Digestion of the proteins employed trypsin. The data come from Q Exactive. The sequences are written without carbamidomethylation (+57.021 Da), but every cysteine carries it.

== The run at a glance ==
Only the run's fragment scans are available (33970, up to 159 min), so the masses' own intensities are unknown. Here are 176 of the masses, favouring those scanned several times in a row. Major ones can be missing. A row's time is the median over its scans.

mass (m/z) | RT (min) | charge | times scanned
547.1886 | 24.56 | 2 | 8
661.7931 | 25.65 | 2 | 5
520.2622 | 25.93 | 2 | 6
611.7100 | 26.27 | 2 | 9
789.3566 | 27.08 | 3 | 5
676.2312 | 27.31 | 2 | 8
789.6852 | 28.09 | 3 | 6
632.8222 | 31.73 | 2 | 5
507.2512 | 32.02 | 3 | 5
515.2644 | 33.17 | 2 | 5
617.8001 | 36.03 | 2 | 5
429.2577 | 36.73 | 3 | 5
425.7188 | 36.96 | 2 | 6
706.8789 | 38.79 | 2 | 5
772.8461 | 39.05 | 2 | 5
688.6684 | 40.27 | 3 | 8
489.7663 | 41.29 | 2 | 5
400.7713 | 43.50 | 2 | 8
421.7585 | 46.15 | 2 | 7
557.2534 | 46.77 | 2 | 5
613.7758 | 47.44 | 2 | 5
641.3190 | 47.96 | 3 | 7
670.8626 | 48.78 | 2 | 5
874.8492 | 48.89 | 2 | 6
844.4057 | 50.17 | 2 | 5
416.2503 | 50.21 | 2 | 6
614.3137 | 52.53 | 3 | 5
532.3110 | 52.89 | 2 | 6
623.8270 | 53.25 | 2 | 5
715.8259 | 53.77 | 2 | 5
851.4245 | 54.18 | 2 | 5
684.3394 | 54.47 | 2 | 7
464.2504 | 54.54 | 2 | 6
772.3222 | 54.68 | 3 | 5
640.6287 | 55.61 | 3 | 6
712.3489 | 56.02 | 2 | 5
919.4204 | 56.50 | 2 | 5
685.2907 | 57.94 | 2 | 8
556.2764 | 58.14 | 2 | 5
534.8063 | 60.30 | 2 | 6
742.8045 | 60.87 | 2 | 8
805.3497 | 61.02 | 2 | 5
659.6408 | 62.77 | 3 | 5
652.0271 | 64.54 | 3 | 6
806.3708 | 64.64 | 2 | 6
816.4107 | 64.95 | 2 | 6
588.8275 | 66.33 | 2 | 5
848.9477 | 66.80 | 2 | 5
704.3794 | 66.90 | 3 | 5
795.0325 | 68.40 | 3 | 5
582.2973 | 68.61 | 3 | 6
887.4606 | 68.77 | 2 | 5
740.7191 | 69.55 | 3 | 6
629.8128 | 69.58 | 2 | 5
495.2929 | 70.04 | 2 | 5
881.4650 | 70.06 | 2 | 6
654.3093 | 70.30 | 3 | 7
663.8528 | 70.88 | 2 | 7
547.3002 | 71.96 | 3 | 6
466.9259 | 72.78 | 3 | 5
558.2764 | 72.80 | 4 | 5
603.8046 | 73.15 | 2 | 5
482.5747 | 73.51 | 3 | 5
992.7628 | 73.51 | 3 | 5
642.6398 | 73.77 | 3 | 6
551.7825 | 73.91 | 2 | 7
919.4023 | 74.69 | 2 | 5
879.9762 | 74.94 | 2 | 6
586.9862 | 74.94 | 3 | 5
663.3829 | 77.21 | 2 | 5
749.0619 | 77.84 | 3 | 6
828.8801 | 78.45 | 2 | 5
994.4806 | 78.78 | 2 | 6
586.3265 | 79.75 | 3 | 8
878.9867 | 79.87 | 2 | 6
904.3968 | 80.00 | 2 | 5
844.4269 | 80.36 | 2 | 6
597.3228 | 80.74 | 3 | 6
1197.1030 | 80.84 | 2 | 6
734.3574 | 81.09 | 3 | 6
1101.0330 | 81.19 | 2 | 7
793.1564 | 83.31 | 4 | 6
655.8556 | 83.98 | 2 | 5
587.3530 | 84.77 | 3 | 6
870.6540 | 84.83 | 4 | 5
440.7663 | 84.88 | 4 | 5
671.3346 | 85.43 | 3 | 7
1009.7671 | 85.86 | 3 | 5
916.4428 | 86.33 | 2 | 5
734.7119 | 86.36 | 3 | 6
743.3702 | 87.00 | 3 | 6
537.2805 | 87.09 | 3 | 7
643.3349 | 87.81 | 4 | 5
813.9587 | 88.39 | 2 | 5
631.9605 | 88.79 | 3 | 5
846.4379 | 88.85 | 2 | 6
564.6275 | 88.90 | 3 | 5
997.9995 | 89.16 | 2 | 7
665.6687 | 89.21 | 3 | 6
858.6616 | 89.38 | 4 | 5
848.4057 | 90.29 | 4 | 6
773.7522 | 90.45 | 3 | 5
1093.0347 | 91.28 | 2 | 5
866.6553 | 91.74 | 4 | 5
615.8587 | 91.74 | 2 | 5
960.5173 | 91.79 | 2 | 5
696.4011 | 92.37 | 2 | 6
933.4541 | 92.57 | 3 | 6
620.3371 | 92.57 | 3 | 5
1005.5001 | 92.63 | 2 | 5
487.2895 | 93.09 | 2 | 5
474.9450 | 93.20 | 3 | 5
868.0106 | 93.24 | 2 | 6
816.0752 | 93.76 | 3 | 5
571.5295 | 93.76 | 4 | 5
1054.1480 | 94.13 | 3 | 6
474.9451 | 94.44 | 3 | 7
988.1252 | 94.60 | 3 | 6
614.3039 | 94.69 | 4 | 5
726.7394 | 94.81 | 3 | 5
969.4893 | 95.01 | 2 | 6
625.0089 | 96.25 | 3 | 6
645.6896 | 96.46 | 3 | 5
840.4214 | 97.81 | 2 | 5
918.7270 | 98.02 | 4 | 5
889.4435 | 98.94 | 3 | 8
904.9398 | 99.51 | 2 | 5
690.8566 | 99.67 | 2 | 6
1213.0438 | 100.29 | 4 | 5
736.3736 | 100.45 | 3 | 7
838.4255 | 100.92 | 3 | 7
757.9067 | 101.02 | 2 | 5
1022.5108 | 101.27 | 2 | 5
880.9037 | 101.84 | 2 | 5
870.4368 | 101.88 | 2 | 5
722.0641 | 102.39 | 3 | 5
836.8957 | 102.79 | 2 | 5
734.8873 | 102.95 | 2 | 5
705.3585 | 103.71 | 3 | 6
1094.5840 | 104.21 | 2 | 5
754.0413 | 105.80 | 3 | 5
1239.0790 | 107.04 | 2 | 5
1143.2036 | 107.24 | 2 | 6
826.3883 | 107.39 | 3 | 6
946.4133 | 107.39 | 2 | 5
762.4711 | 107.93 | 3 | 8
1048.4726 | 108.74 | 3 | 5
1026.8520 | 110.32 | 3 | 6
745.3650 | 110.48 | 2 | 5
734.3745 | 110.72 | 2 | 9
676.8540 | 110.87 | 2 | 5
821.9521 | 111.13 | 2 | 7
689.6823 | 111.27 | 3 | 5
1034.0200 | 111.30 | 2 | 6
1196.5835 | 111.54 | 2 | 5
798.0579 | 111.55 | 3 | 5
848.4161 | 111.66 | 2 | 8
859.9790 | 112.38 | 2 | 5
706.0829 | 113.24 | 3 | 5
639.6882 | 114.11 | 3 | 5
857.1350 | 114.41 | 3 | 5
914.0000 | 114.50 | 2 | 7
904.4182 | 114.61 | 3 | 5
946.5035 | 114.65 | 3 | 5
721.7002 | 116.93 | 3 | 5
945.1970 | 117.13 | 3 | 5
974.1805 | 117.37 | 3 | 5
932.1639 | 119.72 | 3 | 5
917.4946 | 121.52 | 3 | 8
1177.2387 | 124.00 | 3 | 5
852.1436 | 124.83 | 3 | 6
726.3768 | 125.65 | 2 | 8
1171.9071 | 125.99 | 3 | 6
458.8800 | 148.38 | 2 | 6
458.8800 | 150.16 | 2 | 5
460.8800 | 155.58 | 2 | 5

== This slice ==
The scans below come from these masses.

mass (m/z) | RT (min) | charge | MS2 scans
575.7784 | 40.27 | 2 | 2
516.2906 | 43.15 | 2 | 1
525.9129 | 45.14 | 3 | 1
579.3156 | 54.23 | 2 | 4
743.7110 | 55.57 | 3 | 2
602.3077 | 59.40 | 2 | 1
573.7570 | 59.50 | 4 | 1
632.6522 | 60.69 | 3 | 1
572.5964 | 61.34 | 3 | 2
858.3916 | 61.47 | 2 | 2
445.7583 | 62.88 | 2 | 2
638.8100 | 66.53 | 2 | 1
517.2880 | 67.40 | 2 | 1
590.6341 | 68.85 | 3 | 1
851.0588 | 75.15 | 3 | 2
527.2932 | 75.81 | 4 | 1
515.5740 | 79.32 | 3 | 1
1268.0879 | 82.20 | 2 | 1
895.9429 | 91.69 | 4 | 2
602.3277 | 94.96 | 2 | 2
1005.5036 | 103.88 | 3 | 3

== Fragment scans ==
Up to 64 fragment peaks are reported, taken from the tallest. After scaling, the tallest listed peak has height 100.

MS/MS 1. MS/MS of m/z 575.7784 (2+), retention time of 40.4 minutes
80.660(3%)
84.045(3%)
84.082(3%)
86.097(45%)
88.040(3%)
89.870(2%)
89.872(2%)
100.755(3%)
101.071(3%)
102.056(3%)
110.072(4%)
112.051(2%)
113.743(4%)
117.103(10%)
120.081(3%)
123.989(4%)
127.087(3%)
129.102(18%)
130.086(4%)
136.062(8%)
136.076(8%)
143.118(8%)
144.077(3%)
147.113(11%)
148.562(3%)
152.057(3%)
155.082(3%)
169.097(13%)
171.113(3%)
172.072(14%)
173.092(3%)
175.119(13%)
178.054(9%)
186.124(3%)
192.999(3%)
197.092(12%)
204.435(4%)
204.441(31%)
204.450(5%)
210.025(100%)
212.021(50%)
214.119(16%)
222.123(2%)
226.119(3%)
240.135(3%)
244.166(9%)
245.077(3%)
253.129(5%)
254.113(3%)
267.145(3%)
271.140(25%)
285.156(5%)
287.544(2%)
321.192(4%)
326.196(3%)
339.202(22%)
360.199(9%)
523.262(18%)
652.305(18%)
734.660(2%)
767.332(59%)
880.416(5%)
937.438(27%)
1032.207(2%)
Peptide matches:
* VNGIDEYANR: confident
Fragment assignments: 84.05: immonium E-H2O, 86.10: immonium L/I, 88.04: immonium D, 102.06: immonium E, 136.08: immonium Y, 175.12: y1+, 186.12: a2+, 197.09: b2-NH3+, 214.12: b2+, 253.13: b3-H2O+, 254.11: b3-NH3+, 271.14: b3+, 285.16: internal NGI, 360.20: y3+, 523.26: y4+, 652.31: y5+, 767.33: y6+, 880.42: y7+, 937.44: y8+

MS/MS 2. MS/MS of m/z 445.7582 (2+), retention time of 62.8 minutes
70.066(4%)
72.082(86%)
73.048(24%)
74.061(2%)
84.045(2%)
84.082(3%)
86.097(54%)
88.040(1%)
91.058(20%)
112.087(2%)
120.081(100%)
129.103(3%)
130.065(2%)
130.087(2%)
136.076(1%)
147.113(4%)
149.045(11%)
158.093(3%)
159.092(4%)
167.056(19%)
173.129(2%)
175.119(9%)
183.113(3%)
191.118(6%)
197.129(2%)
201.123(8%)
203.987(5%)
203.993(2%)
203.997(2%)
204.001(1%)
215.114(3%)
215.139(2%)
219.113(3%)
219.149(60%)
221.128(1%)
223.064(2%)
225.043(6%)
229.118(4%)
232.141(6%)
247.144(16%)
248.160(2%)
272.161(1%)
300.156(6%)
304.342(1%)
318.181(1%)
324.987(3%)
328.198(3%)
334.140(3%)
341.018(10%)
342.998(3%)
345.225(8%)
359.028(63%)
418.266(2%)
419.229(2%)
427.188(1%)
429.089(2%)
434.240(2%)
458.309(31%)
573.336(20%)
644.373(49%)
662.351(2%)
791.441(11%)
Peptide matches:
* FVEGLLGR: likely
Fragment assignments: 72.08: immonium V, 84.05: immonium E-H2O, 86.10: immonium L/I, 112.09: immonium R-NH3, 120.08: immonium F, 158.09: y1-NH3+, 175.12: y1+, 201.12: internal VE-CO, 215.11: y2-NH3+, 219.15: a2+, 229.12: internal VE, 232.14: y2+, 247.14: b2+, 300.16: internal EGL, 328.20: y3-NH3+, 345.23: y3+, 458.31: y4+, 644.37: y6+

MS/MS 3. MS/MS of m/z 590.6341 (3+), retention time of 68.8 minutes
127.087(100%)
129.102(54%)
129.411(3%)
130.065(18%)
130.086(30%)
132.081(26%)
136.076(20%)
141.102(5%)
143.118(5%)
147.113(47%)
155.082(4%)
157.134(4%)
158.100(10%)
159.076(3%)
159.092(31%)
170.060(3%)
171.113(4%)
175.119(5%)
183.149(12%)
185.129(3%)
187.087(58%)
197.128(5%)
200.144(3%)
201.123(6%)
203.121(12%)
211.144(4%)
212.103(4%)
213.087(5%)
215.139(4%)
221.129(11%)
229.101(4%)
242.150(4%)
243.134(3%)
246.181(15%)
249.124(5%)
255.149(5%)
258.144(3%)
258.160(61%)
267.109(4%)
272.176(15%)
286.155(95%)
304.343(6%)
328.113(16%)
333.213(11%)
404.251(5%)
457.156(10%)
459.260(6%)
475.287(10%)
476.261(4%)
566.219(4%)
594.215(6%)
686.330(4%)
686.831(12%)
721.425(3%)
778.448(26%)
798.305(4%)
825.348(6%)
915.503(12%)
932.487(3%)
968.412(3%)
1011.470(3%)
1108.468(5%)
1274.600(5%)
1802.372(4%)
Peptide matches:
* VWIPDDEHGFVAASVK: confident
Fragment assignments: 129.10: y1-H2O+, 130.09: y1-NH3+, 143.12: internal VA-CO, 147.11: y1+, 159.08: internal AS, 159.09: immonium W, 171.11: internal VA, 183.15: internal IP-CO, 211.14: internal IP, 213.09: internal PD, 242.15: internal VAA, 246.18: y2+, 258.14: internal ASV, 258.16: a2+, 267.11: internal EH, 286.16: b2+, 328.11: internal PDD, 333.21: y3+, 404.25: y4+, 457.16: internal PDDE, 475.29: y5+, 594.22: internal PDDEH, 686.33: y13++, 721.43: y7+, 778.45: y8+, 915.50: y9+, 1274.60: y12+

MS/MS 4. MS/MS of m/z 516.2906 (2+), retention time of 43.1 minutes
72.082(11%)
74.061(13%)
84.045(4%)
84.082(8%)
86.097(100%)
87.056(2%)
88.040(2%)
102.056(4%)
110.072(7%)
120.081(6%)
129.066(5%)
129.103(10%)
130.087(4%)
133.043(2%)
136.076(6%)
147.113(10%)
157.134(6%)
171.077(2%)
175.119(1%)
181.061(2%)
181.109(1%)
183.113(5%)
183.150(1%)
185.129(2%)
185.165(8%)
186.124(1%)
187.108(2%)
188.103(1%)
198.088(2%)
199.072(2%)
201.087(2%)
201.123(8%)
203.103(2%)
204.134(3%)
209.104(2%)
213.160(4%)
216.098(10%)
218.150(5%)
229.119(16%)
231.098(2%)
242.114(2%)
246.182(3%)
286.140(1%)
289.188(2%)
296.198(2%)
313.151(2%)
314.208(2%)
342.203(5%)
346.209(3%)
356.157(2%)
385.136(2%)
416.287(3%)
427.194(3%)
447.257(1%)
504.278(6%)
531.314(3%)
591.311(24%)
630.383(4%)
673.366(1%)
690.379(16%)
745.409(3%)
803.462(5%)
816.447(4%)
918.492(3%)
Peptide matches:
* LDIVSGTGAAK: confident
Fragment assignments: 72.08: immonium V, 74.06: immonium T, 84.08: immonium K-NH3, 86.10: immonium L/I, 88.04: immonium D, 129.07: internal GA, 129.10: y1-H2O+, 130.09: y1-NH3+, 147.11: y1+, 185.17: internal IV-CO, 187.11: internal VS, 198.09: internal GTG-H2O, 201.12: a2+, 213.16: internal IV, 216.10: internal GTG, 218.15: y2+, 229.12: b2+, 289.19: y3+, 314.21: a3+, 342.20: b3+, 346.21: y4+, 447.26: y5+, 504.28: y6+, 591.31: y7+, 690.38: y8+, 803.46: y9+, 918.49: y10+

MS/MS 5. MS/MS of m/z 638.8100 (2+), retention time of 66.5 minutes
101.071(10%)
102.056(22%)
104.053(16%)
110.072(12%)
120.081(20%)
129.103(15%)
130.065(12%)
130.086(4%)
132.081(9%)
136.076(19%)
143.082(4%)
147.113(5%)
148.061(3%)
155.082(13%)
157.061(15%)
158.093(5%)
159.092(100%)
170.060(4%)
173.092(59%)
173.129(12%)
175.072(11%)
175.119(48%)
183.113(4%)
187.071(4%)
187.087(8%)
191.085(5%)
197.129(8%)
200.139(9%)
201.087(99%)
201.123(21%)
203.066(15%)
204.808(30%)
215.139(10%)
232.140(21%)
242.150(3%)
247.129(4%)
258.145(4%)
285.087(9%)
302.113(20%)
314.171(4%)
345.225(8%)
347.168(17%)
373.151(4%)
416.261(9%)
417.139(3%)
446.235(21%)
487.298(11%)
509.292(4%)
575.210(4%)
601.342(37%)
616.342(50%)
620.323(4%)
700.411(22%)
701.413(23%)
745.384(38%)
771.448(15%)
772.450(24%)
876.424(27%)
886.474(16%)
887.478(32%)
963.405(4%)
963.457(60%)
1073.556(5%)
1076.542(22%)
Peptide matches:
* AELSMEGIVGDR: probable
Fragment assignments: 102.06: immonium E, 104.05: immonium M, 158.09: y1-NH3+, 173.09: a2+, 173.13: internal LS-CO, 175.12: y1+, 183.11: internal LS-H2O, 187.07: internal EG, 201.09: b2+, 201.12: internal LS, 314.17: b3+, 347.17: y3+, 446.24: y4+, 616.34: y6+, 745.38: y7+, 876.42: y8+, 963.46: y9+, 1076.54: y10+

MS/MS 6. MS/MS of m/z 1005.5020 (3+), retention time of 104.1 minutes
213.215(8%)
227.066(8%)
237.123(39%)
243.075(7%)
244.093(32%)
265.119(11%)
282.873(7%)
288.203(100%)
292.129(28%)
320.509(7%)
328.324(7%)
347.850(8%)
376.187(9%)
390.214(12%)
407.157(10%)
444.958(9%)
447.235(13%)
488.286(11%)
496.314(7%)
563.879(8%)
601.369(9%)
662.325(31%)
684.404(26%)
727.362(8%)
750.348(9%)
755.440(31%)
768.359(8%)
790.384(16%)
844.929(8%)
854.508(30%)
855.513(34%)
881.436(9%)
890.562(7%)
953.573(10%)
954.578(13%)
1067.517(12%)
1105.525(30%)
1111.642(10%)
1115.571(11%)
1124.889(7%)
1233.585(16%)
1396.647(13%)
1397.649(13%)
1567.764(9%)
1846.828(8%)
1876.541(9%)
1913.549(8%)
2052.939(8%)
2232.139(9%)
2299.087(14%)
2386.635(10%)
Peptide matches:
* IAFGVLDVDQGVAYGIYQDSIQTNGWGK: probable
Fragment assignments: 292.13: internal AYG, 390.21: y3+, 407.16: internal YQD, 447.24: y4+, 488.29: b5+, 601.37: b6+, 662.33: y6+, 790.38: y7+, 1105.53: y10+, 1115.57: b11+, 1233.59: y11+, 1396.65: y12+, 1397.65: y12+ isotope, 2299.09: y21+

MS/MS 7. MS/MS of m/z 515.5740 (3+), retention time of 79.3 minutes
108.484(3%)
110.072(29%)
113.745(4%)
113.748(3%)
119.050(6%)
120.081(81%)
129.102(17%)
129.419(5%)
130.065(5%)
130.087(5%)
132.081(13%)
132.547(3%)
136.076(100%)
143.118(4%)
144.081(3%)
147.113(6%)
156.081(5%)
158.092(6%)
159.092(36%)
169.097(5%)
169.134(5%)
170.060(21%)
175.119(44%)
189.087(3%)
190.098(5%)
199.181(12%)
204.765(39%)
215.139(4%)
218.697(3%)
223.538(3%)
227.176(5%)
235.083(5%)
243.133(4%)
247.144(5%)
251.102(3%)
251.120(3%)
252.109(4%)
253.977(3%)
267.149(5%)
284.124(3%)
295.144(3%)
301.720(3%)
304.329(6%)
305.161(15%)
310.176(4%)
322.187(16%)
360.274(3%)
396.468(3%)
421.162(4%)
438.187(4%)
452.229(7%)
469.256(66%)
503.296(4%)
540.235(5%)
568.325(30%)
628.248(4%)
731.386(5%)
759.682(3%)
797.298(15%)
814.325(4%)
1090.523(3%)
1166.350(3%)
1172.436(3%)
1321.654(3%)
Peptide matches:
* WNHFNDYVFFR: confident
Fragment assignments: 110.07: immonium H, 120.08: immonium F, 136.08: immonium Y, 158.09: y1-NH3+, 159.09: immonium W, 175.12: y1+, 247.14: internal VF, 252.11: internal NH, 267.15: internal FF-CO, 284.12: b4-H2O++, 295.14: internal FF, 305.16: y2-NH3+, 322.19: y2+, 421.16: b3-NH3+, 438.19: b3+, 452.23: y3-NH3+, 469.26: y3+, 568.33: y4+, 731.39: y5+, 797.30: b6-NH3+, 814.33: b6+

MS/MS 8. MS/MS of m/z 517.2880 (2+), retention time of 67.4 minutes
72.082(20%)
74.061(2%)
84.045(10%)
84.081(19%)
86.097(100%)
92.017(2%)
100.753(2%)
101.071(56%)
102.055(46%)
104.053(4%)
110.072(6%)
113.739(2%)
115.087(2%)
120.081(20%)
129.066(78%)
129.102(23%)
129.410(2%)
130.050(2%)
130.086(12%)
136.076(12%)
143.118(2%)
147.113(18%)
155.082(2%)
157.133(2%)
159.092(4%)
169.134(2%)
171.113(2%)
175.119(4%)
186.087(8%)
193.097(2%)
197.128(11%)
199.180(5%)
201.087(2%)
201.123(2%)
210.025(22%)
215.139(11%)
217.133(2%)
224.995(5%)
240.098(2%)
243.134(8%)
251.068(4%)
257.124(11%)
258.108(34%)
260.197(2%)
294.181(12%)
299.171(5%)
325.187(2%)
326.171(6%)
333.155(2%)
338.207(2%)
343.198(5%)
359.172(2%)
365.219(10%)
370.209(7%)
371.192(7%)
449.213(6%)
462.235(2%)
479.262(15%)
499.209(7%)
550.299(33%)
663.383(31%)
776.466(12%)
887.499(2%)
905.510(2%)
Peptide matches:
* GAELLANAFK: confident
Fragment assignments: 84.05: immonium E-H2O, 84.08: immonium K-NH3, 86.10: immonium L/I, 101.07: a2+, 102.06: immonium E, 120.08: immonium F, 129.07: b2+, 129.10: y1-H2O+, 130.09: y1-NH3+, 147.11: y1+, 186.09: internal AN, 201.09: internal AE, 215.14: internal EL-CO, 240.10: b3-H2O+, 243.13: internal EL, 257.12: internal ANA, 258.11: b3+, 294.18: y2+, 299.17: internal LAN, 333.16: internal NAF, 343.20: a4+, 365.22: y3+, 370.21: internal LANA, 371.19: b4+, 462.24: y4-NH3+, 479.26: y4+, 550.30: y5+, 663.38: y6+, 776.47: y7+, 887.50: y8-H2O+, 905.51: y8+

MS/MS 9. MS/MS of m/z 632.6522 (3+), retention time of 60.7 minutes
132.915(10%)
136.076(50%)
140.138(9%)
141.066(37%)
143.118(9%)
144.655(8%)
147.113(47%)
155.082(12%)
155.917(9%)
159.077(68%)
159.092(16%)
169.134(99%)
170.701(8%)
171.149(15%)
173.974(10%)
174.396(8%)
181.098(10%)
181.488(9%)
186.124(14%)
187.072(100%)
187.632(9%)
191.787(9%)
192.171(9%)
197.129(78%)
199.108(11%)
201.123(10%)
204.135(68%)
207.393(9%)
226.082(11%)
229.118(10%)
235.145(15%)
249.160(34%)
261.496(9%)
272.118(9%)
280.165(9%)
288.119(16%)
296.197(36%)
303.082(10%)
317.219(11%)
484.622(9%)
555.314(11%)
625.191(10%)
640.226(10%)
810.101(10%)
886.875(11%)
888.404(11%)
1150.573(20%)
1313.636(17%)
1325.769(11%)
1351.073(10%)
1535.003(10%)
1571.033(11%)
Peptide matches:
* GETPVVYANDEKFEIGK: probable
Fragment assignments: 136.08: immonium Y, 147.11: y1+, 159.08: a2+, 186.12: y2-H2O+, 187.07: b2+, 204.14: y2+, 288.12: b3+, 296.20: internal PVV, 317.22: y3+, 1150.57: y10+, 1313.64: y11+

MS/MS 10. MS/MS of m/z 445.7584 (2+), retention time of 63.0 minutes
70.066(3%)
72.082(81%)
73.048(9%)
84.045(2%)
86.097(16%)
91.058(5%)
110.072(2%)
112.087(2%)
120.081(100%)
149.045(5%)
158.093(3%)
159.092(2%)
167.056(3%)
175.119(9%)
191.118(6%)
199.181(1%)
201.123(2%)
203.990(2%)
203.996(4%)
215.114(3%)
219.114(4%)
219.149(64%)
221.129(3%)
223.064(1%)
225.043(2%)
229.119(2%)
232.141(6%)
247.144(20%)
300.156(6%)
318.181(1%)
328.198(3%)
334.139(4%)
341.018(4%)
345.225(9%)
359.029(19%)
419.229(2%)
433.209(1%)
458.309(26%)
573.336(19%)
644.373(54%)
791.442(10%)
Peptide matches:
* FVEGLLGR: likely
Fragment assignments: 72.08: immonium V, 84.05: immonium E-H2O, 86.10: immonium L/I, 112.09: immonium R-NH3, 120.08: immonium F, 158.09: y1-NH3+, 175.12: y1+, 201.12: internal VE-CO, 215.11: y2-NH3+, 219.15: a2+, 229.12: internal VE, 232.14: y2+, 247.14: b2+, 300.16: internal EGL, 328.20: y3-NH3+, 345.23: y3+, 433.21: b4+, 458.31: y4+, 644.37: y6+

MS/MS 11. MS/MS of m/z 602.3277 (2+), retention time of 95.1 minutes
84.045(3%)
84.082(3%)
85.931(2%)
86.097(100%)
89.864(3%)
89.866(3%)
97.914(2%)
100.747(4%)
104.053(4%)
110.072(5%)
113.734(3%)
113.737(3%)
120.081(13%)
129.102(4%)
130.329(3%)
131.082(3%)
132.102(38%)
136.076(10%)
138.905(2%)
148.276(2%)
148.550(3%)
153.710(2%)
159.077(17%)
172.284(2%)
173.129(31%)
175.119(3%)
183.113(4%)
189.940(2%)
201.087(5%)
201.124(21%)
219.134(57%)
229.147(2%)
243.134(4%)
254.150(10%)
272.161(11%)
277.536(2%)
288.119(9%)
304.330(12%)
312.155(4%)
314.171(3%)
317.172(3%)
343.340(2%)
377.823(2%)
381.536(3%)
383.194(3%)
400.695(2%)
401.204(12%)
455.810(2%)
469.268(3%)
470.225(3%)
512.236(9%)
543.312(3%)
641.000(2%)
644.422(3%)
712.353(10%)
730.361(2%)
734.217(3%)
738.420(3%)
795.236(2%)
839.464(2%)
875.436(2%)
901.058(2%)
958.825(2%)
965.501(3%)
Peptide matches:
* LSAEIESLAASL: confident
Fragment assignments: 84.05: immonium E-H2O, 86.10: immonium L/I, 131.08: internal SA-CO, 132.10: y1+, 159.08: internal SA, 173.13: a2+, 183.11: b2-H2O+, 201.09: internal AE, 201.12: b2+, 219.13: y2+, 243.13: internal EI, 254.15: b3-H2O+, 272.16: b3+, 288.12: internal SAE, 314.17: internal AEI, 383.19: b4-H2O+, 401.20: b4+, 543.31: y6-H2O+, 712.35: b7-H2O+, 730.36: b7+

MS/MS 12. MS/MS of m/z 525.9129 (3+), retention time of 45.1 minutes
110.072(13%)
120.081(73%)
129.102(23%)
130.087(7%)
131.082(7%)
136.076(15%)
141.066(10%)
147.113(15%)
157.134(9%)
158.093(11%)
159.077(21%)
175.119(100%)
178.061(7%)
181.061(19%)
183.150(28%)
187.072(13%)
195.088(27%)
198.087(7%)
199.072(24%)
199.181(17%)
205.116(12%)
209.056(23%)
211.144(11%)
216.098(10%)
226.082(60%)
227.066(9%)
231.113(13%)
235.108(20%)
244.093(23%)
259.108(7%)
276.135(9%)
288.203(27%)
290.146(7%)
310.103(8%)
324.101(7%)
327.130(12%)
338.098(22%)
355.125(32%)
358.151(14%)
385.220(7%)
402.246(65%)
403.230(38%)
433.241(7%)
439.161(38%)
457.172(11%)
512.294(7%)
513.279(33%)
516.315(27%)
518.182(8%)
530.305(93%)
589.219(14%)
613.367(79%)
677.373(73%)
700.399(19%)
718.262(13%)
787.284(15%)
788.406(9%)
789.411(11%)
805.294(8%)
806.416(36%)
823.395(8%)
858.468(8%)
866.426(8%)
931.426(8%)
Peptide matches:
* GHYCAESASPILDR: confident
Fragment assignments: 110.07: immonium H, 136.08: immonium Y, 158.09: y1-NH3+, 175.12: y1+, 195.09: b2+, 290.15: y2+, 358.15: b3+, 385.22: y3-H2O+, 403.23: y3+, 516.32: y4+, 518.18: b4+, 589.22: b5+, 613.37: y5+, 700.40: y6+, 718.26: b6+, 787.28: b7-H2O+, 805.29: b7+, 858.47: y8+

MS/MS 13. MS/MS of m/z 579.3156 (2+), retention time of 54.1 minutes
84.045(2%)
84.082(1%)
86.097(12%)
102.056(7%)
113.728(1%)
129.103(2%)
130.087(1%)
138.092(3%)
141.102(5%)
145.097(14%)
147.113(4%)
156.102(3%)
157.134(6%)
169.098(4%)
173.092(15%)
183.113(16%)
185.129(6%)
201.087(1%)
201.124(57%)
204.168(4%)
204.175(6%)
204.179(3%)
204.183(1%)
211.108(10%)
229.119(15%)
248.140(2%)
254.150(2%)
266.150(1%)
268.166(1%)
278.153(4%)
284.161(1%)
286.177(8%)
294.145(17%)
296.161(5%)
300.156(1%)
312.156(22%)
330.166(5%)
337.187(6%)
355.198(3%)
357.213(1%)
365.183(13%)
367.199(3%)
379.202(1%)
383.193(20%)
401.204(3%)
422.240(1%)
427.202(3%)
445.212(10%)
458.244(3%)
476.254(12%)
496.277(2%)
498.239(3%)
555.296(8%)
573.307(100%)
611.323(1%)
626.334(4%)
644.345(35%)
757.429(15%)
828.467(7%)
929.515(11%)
Peptide matches:
* EVTALAPPTMK: confident
Fragment assignments: 84.05: immonium E-H2O, 84.08: immonium K-NH3, 86.10: immonium L/I, 102.06: a1+, 129.10: y1-H2O+, 130.09: y1-NH3+, 141.10: internal AP-CO, 145.10: internal TA-CO, 147.11: y1+, 157.13: internal AL-CO, 169.10: internal AP, 173.09: internal TA, 185.13: internal AL, 201.12: a2+, 211.11: b2-H2O+, 229.12: b2+, 266.15: internal APP, 268.17: internal TAL-H2O, 278.15: y2+, 286.18: internal TAL, 296.16: internal PPT, 312.16: b3-H2O+, 330.17: b3+, 357.21: internal TALA, 367.20: internal APPT, 379.20: y3+, 383.19: b4-H2O+, 401.20: b4+, 427.20: internal PPTM, 458.24: y4-H2O+, 476.25: y4+, 496.28: b5-H2O+, 555.30: y5-H2O+, 573.31: y5+, 626.33: y6-H2O+, 644.35: y6+, 757.43: y7+, 828.47: y8+, 929.52: y9+

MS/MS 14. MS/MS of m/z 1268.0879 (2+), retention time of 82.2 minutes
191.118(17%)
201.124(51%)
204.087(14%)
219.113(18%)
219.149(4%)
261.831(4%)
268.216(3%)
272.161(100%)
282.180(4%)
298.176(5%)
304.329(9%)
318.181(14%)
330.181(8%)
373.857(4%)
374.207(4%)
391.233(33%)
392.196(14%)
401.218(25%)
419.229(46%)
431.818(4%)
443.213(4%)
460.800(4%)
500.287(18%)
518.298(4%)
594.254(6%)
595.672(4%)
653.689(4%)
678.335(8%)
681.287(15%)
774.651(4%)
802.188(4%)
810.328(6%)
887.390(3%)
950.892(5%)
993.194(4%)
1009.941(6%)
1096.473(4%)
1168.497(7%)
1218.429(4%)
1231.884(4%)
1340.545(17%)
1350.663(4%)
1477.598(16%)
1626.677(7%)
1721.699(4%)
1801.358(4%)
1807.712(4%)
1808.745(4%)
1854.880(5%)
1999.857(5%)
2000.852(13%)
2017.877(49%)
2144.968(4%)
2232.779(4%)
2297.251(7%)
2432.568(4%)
Peptide matches:
* TVAFVPISGWHGDNMLESSDNMK: confident
Fragment assignments: 191.12: internal AF-CO, 201.12: b2+, 219.11: internal AF, 272.16: b3+, 298.18: internal PIS, 318.18: internal VAF, 391.23: a4+, 392.20: y3+, 401.22: b4-H2O+, 419.23: b4+, 500.29: b5-H2O+, 518.30: b5+, 594.25: y5+, 678.34: internal PISGWH, 681.29: y6+, 810.33: y7+, 1168.50: y10+, 1340.55: y12+, 1477.60: y13+, 1854.88: b17+, 1999.86: y18-H2O+, 2000.85: y18-NH3+, 2017.88: y18+

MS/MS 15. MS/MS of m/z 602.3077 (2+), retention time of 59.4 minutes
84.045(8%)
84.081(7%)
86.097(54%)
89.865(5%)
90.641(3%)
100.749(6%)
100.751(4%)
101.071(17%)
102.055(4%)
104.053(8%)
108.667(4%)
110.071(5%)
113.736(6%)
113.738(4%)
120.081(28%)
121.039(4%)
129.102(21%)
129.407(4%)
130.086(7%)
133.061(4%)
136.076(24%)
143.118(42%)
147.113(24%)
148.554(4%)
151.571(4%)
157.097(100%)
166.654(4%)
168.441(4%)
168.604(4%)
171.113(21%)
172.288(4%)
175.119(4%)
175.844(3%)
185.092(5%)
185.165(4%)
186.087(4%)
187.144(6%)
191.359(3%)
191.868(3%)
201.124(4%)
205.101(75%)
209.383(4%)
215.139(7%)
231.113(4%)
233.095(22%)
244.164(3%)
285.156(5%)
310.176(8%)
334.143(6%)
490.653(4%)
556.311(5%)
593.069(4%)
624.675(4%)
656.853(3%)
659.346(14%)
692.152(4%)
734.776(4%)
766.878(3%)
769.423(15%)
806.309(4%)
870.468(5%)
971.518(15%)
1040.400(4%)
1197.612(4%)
Peptide matches:
* TMTTGGVFVYK: confident
Fragment assignments: 84.08: immonium K-NH3, 104.05: immonium M, 120.08: immonium F, 129.10: y1-H2O+, 130.09: y1-NH3+, 136.08: immonium Y, 147.11: y1+, 205.10: a2+, 233.10: b2+, 310.18: y2+, 334.14: b3+, 556.31: y4+, 769.42: y7+, 870.47: y8+, 971.52: y9+

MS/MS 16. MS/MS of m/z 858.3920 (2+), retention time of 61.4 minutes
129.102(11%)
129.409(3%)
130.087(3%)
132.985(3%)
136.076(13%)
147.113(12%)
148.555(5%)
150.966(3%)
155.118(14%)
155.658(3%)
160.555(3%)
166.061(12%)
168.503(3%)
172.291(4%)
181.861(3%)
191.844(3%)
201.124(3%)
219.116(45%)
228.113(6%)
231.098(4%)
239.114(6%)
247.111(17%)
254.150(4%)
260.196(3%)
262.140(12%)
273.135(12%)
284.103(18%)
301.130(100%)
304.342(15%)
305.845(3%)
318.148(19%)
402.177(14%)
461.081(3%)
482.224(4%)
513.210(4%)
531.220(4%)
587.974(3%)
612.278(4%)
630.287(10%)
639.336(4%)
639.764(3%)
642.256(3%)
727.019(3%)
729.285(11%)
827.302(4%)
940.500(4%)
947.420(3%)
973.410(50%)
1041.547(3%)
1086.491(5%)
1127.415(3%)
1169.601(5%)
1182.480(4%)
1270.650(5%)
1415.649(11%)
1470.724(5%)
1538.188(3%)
Peptide matches:
* YHTEVIPFSCGYDK: confident
Fragment assignments: 129.10: y1-H2O+, 130.09: y1-NH3+, 136.08: immonium Y, 147.11: y1+, 231.10: internal TE, 239.11: internal HT, 262.14: y2+, 273.14: a2+, 301.13: b2+, 402.18: b3+, 482.22: y4+, 513.21: b4-H2O+, 531.22: b4+, 612.28: b5-H2O+, 630.29: b5+, 642.26: y5+, 729.29: y6+, 973.41: y8+, 1086.49: y9+, 1415.65: y12+

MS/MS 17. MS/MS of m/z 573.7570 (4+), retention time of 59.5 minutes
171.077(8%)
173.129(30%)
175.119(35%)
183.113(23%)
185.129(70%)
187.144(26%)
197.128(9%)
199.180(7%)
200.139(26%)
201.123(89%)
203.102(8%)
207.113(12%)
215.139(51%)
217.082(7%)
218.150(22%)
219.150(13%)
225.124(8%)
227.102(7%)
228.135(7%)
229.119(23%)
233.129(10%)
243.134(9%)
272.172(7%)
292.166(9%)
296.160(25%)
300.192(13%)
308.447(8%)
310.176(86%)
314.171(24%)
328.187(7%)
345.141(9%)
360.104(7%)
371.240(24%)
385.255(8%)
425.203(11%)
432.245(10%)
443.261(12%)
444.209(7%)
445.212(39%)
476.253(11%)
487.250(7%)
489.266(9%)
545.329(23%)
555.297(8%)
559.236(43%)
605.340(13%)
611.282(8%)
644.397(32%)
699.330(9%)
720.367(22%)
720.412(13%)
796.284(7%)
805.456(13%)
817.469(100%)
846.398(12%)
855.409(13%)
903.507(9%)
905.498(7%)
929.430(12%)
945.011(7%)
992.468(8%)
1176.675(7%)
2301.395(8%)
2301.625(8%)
Peptide matches:
* AKEDDLTTECHHMLWDYK: probable
Fragment assignments: 183.11: b2-NH3+, 200.14: b2+, 292.17: y2-H2O+, 310.18: y2+, 425.20: y3+, 444.21: b4+, 559.24: b5+, 611.28: y4+, 855.41: y6+, 992.47: y7+

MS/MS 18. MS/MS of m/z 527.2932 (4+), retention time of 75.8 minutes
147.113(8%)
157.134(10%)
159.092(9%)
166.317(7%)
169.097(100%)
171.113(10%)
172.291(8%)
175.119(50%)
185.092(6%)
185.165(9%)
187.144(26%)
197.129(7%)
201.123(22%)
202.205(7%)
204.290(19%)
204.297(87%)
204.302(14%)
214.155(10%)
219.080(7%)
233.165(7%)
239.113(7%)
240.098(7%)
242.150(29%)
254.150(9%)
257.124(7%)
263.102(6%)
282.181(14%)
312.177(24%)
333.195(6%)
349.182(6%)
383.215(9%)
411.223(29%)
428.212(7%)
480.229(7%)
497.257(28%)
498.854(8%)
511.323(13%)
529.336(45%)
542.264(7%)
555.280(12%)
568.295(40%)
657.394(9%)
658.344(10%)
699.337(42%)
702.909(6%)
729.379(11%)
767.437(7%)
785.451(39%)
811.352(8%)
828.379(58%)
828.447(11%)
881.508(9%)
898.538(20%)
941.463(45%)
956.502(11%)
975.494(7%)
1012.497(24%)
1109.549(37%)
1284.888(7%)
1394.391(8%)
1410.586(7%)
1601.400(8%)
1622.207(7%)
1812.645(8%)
Peptide matches:
* KISSIQQIVPALEMANAHR: confident
Fragment assignments: 169.10: internal PA, 175.12: y1+, 197.13: internal VP, 201.12: internal IS, 214.16: internal IQ-CO, 242.15: internal IQ, 257.12: internal QQ, 282.18: internal PAL, 312.18: y2+, 383.22: y3+, 411.22: internal PALE, 480.23: y4-NH3+, 497.26: y4+, 511.32: b5-H2O+, 529.34: b5+, 542.26: internal PALEM, 555.28: y10++, 568.30: y5+, 657.39: b6+, 699.34: y6+, 767.44: b7-H2O+, 785.45: b7+, 811.35: y7-NH3+, 828.38: y7+, 881.51: b8-NH3+, 898.54: b8+, 941.46: y8+, 1012.50: y9+, 1109.55: y10+

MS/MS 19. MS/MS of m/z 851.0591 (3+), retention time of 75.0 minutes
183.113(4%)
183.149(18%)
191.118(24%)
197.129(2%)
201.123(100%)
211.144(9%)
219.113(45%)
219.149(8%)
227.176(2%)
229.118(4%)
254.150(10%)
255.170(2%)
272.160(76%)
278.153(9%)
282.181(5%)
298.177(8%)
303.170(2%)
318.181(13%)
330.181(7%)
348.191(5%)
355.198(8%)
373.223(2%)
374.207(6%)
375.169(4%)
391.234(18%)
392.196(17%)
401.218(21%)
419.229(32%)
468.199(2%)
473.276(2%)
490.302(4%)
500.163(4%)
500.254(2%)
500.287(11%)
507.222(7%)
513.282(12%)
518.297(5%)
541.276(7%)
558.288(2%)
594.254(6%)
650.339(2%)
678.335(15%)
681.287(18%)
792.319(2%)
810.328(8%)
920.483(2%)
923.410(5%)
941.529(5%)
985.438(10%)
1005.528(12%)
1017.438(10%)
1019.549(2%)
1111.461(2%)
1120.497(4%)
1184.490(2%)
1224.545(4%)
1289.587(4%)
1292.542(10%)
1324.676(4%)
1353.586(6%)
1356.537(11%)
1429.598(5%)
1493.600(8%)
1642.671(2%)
Against scan 14, the neutral mass is about 15.99 Da heavier. Recurring here: scan 14's b2+, b3+, b4+, b5+, y3+, y5+, y6+ and y7+. Moved by the same mass: that scan's y10+ to 1184.49, y12+ to 1356.54, y13+ to 1493.60.
Peptide matches:
* TVAFVPISGWHGDNM(+15.99)LESSDNMK: confident
Fragment assignments: 183.11: b2-H2O+, 183.15: internal PI-CO, 191.12: internal AF-CO, 197.13: internal VP, 201.12: b2+, 211.14: internal PI, 219.11: internal AF, 254.15: b3-H2O+, 272.16: b3+, 278.15: y2+, 298.18: internal PIS, 318.18: internal VAF, 355.20: internal PISG, 375.17: y3-NH3+, 391.23: a4+, 392.20: y3+, 401.22: b4-H2O+, 419.23: b4+, 468.20: internal SGWH, 490.30: a5+, 500.29: b5-H2O+, 507.22: y4+, 518.30: b5+, 541.28: internal PISGW, 594.25: y5+, 678.34: internal PISGWH, 681.29: y6+, 792.32: y7-H2O+, 810.33: y7+, 923.41: y8+, 985.44: y18-CH4SO++, 1017.44: y18++, 1120.50: y10-CH4SO+, 1184.49: y10+, 1292.54: y12-CH4SO+, 1356.54: y12+, 1429.60: y13-CH4SO+, 1493.60: y13+

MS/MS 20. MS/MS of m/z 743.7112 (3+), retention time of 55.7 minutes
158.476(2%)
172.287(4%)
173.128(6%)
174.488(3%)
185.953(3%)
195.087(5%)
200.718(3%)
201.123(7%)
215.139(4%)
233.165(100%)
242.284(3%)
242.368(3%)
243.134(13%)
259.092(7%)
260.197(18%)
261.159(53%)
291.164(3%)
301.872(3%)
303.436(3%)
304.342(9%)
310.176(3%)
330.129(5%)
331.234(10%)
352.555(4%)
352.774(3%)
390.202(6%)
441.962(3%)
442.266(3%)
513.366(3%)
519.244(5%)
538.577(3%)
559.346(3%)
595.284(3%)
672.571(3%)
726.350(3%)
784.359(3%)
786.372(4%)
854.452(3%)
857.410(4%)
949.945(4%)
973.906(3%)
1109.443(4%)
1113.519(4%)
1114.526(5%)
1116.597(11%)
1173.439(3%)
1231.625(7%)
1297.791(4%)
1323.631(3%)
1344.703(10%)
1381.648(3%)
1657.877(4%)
Peptide matches:
* FLEEAGHTIDGGTRGEVEAIK: confident
Fragment assignments: 195.09: internal GH, 215.14: internal TI, 233.17: a2+, 243.13: internal LE, 259.09: internal EE, 260.20: y2+, 261.16: b2+, 330.13: internal EEA, 331.23: y3+, 390.20: b3+, 442.27: y4-H2O+, 519.24: b4+, 559.35: y5+, 784.36: b7+, 949.95: b18++, 1113.52: b10+, 1114.53: b10+ isotope, 1116.60: y11+, 1231.63: y12+, 1344.70: y13+

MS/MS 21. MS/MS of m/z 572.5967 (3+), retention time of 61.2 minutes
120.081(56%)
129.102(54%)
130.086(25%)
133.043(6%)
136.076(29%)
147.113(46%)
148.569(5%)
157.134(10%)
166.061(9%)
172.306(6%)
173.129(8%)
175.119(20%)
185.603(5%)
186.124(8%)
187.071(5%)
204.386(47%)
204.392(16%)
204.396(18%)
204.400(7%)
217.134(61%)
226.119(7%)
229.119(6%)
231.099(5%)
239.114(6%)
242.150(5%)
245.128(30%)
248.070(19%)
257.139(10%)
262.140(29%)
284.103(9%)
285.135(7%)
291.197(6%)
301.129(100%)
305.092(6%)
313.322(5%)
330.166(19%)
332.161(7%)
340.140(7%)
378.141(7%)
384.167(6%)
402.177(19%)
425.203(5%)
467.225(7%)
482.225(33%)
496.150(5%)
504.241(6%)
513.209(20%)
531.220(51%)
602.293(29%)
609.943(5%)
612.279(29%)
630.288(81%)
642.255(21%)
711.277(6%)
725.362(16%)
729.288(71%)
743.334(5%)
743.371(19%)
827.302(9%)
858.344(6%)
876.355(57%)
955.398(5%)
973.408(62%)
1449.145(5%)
Same neutral mass as scan 16, at another charge and at about the same time. Shared peaks include that scan's b4+, b5+, y1+, y2+, y4+, y5+, y6+ and y8+.
Peptide matches:
* YHTEVIPFSCGYDK: confident
Fragment assignments: 120.08: immonium F, 129.10: y1-H2O+, 130.09: y1-NH3+, 133.04: immonium C(cam), 136.08: immonium Y, 147.11: y1+, 217.13: internal PF-CO, 229.12: internal EV, 231.10: internal TE, 239.11: internal HT, 245.13: internal PF, 248.07: internal SC, 262.14: y2+, 301.13: b2+, 305.09: internal SCG, 330.17: internal TEV, 332.16: internal PFS, 384.17: b3-H2O+, 402.18: b3+, 425.20: y3+, 467.23: internal HTEV, 482.23: y4+, 496.15: internal CGYD, 513.21: b4-H2O+, 531.22: b4+, 602.29: a5+, 612.28: b5-H2O+, 630.29: b5+, 642.26: y5+, 711.28: y6-H2O+, 725.36: b6-H2O+, 729.29: y6+, 743.37: b6+, 858.34: y7-H2O+, 876.36: y7+, 955.40: y8-H2O+, 973.41: y8+

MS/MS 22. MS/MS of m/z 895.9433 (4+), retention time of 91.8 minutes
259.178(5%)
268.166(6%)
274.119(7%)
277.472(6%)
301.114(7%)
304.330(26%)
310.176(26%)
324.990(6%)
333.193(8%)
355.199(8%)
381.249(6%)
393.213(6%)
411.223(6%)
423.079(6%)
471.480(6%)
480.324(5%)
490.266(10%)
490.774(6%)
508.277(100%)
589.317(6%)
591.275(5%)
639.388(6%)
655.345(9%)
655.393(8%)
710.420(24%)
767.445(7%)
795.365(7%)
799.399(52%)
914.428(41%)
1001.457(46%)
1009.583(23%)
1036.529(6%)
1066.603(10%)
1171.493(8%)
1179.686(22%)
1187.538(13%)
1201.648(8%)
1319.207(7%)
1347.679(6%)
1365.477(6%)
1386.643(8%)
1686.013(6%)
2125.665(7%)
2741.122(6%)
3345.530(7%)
Peptide matches:
* APSVKQVWIGLQYESGPKDFYWSDGSFPTYK: probable
Fragment assignments: 274.12: internal WS, 310.18: y2+, 355.20: b4+, 393.21: y3-H2O+, 411.22: y3+, 490.27: y4-H2O+, 508.28: y4+, 655.35: y5+, 710.42: b7+, 799.40: y7+, 914.43: y8+, 1001.46: y9+, 1009.58: b9+, 1066.60: b10+, 1179.69: b11+, 1187.54: y10+

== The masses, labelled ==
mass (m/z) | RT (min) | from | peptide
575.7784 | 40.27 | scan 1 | VNGIDEYANR
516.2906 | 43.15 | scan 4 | LDIVSGTGAAK
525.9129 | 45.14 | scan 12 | GHYCAESASPILDR
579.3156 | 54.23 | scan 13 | EVTALAPPTMK
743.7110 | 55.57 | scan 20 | FLEEAGHTIDGGTRGEVEAIK
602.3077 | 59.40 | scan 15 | TMTTGGVFVYK
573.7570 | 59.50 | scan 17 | AKEDDLTTECHHMLWDYK
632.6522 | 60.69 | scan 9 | GETPVVYANDEKFEIGK
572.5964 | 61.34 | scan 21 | YHTEVIPFSCGYDK
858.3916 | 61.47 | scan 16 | YHTEVIPFSCGYDK
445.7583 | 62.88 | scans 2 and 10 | FVEGLLGR (uncertain)
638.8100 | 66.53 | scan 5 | AELSMEGIVGDR
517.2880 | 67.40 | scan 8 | GAELLANAFK
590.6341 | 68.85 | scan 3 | VWIPDDEHGFVAASVK
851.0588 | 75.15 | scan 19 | TVAFVPISGWHGDNM(+15.99)LESSDNMK
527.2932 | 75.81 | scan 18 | KISSIQQIVPALEMANAHR
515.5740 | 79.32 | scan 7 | WNHFNDYVFFR
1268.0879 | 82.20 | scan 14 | TVAFVPISGWHGDNMLESSDNMK
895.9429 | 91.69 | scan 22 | APSVKQVWIGLQYESGPKDFYWSDGSFPTYK
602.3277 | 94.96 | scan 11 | LSAEIESLAASL
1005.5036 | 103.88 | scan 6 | IAFGVLDVDQGVAYGIYQDSIQTNGWGK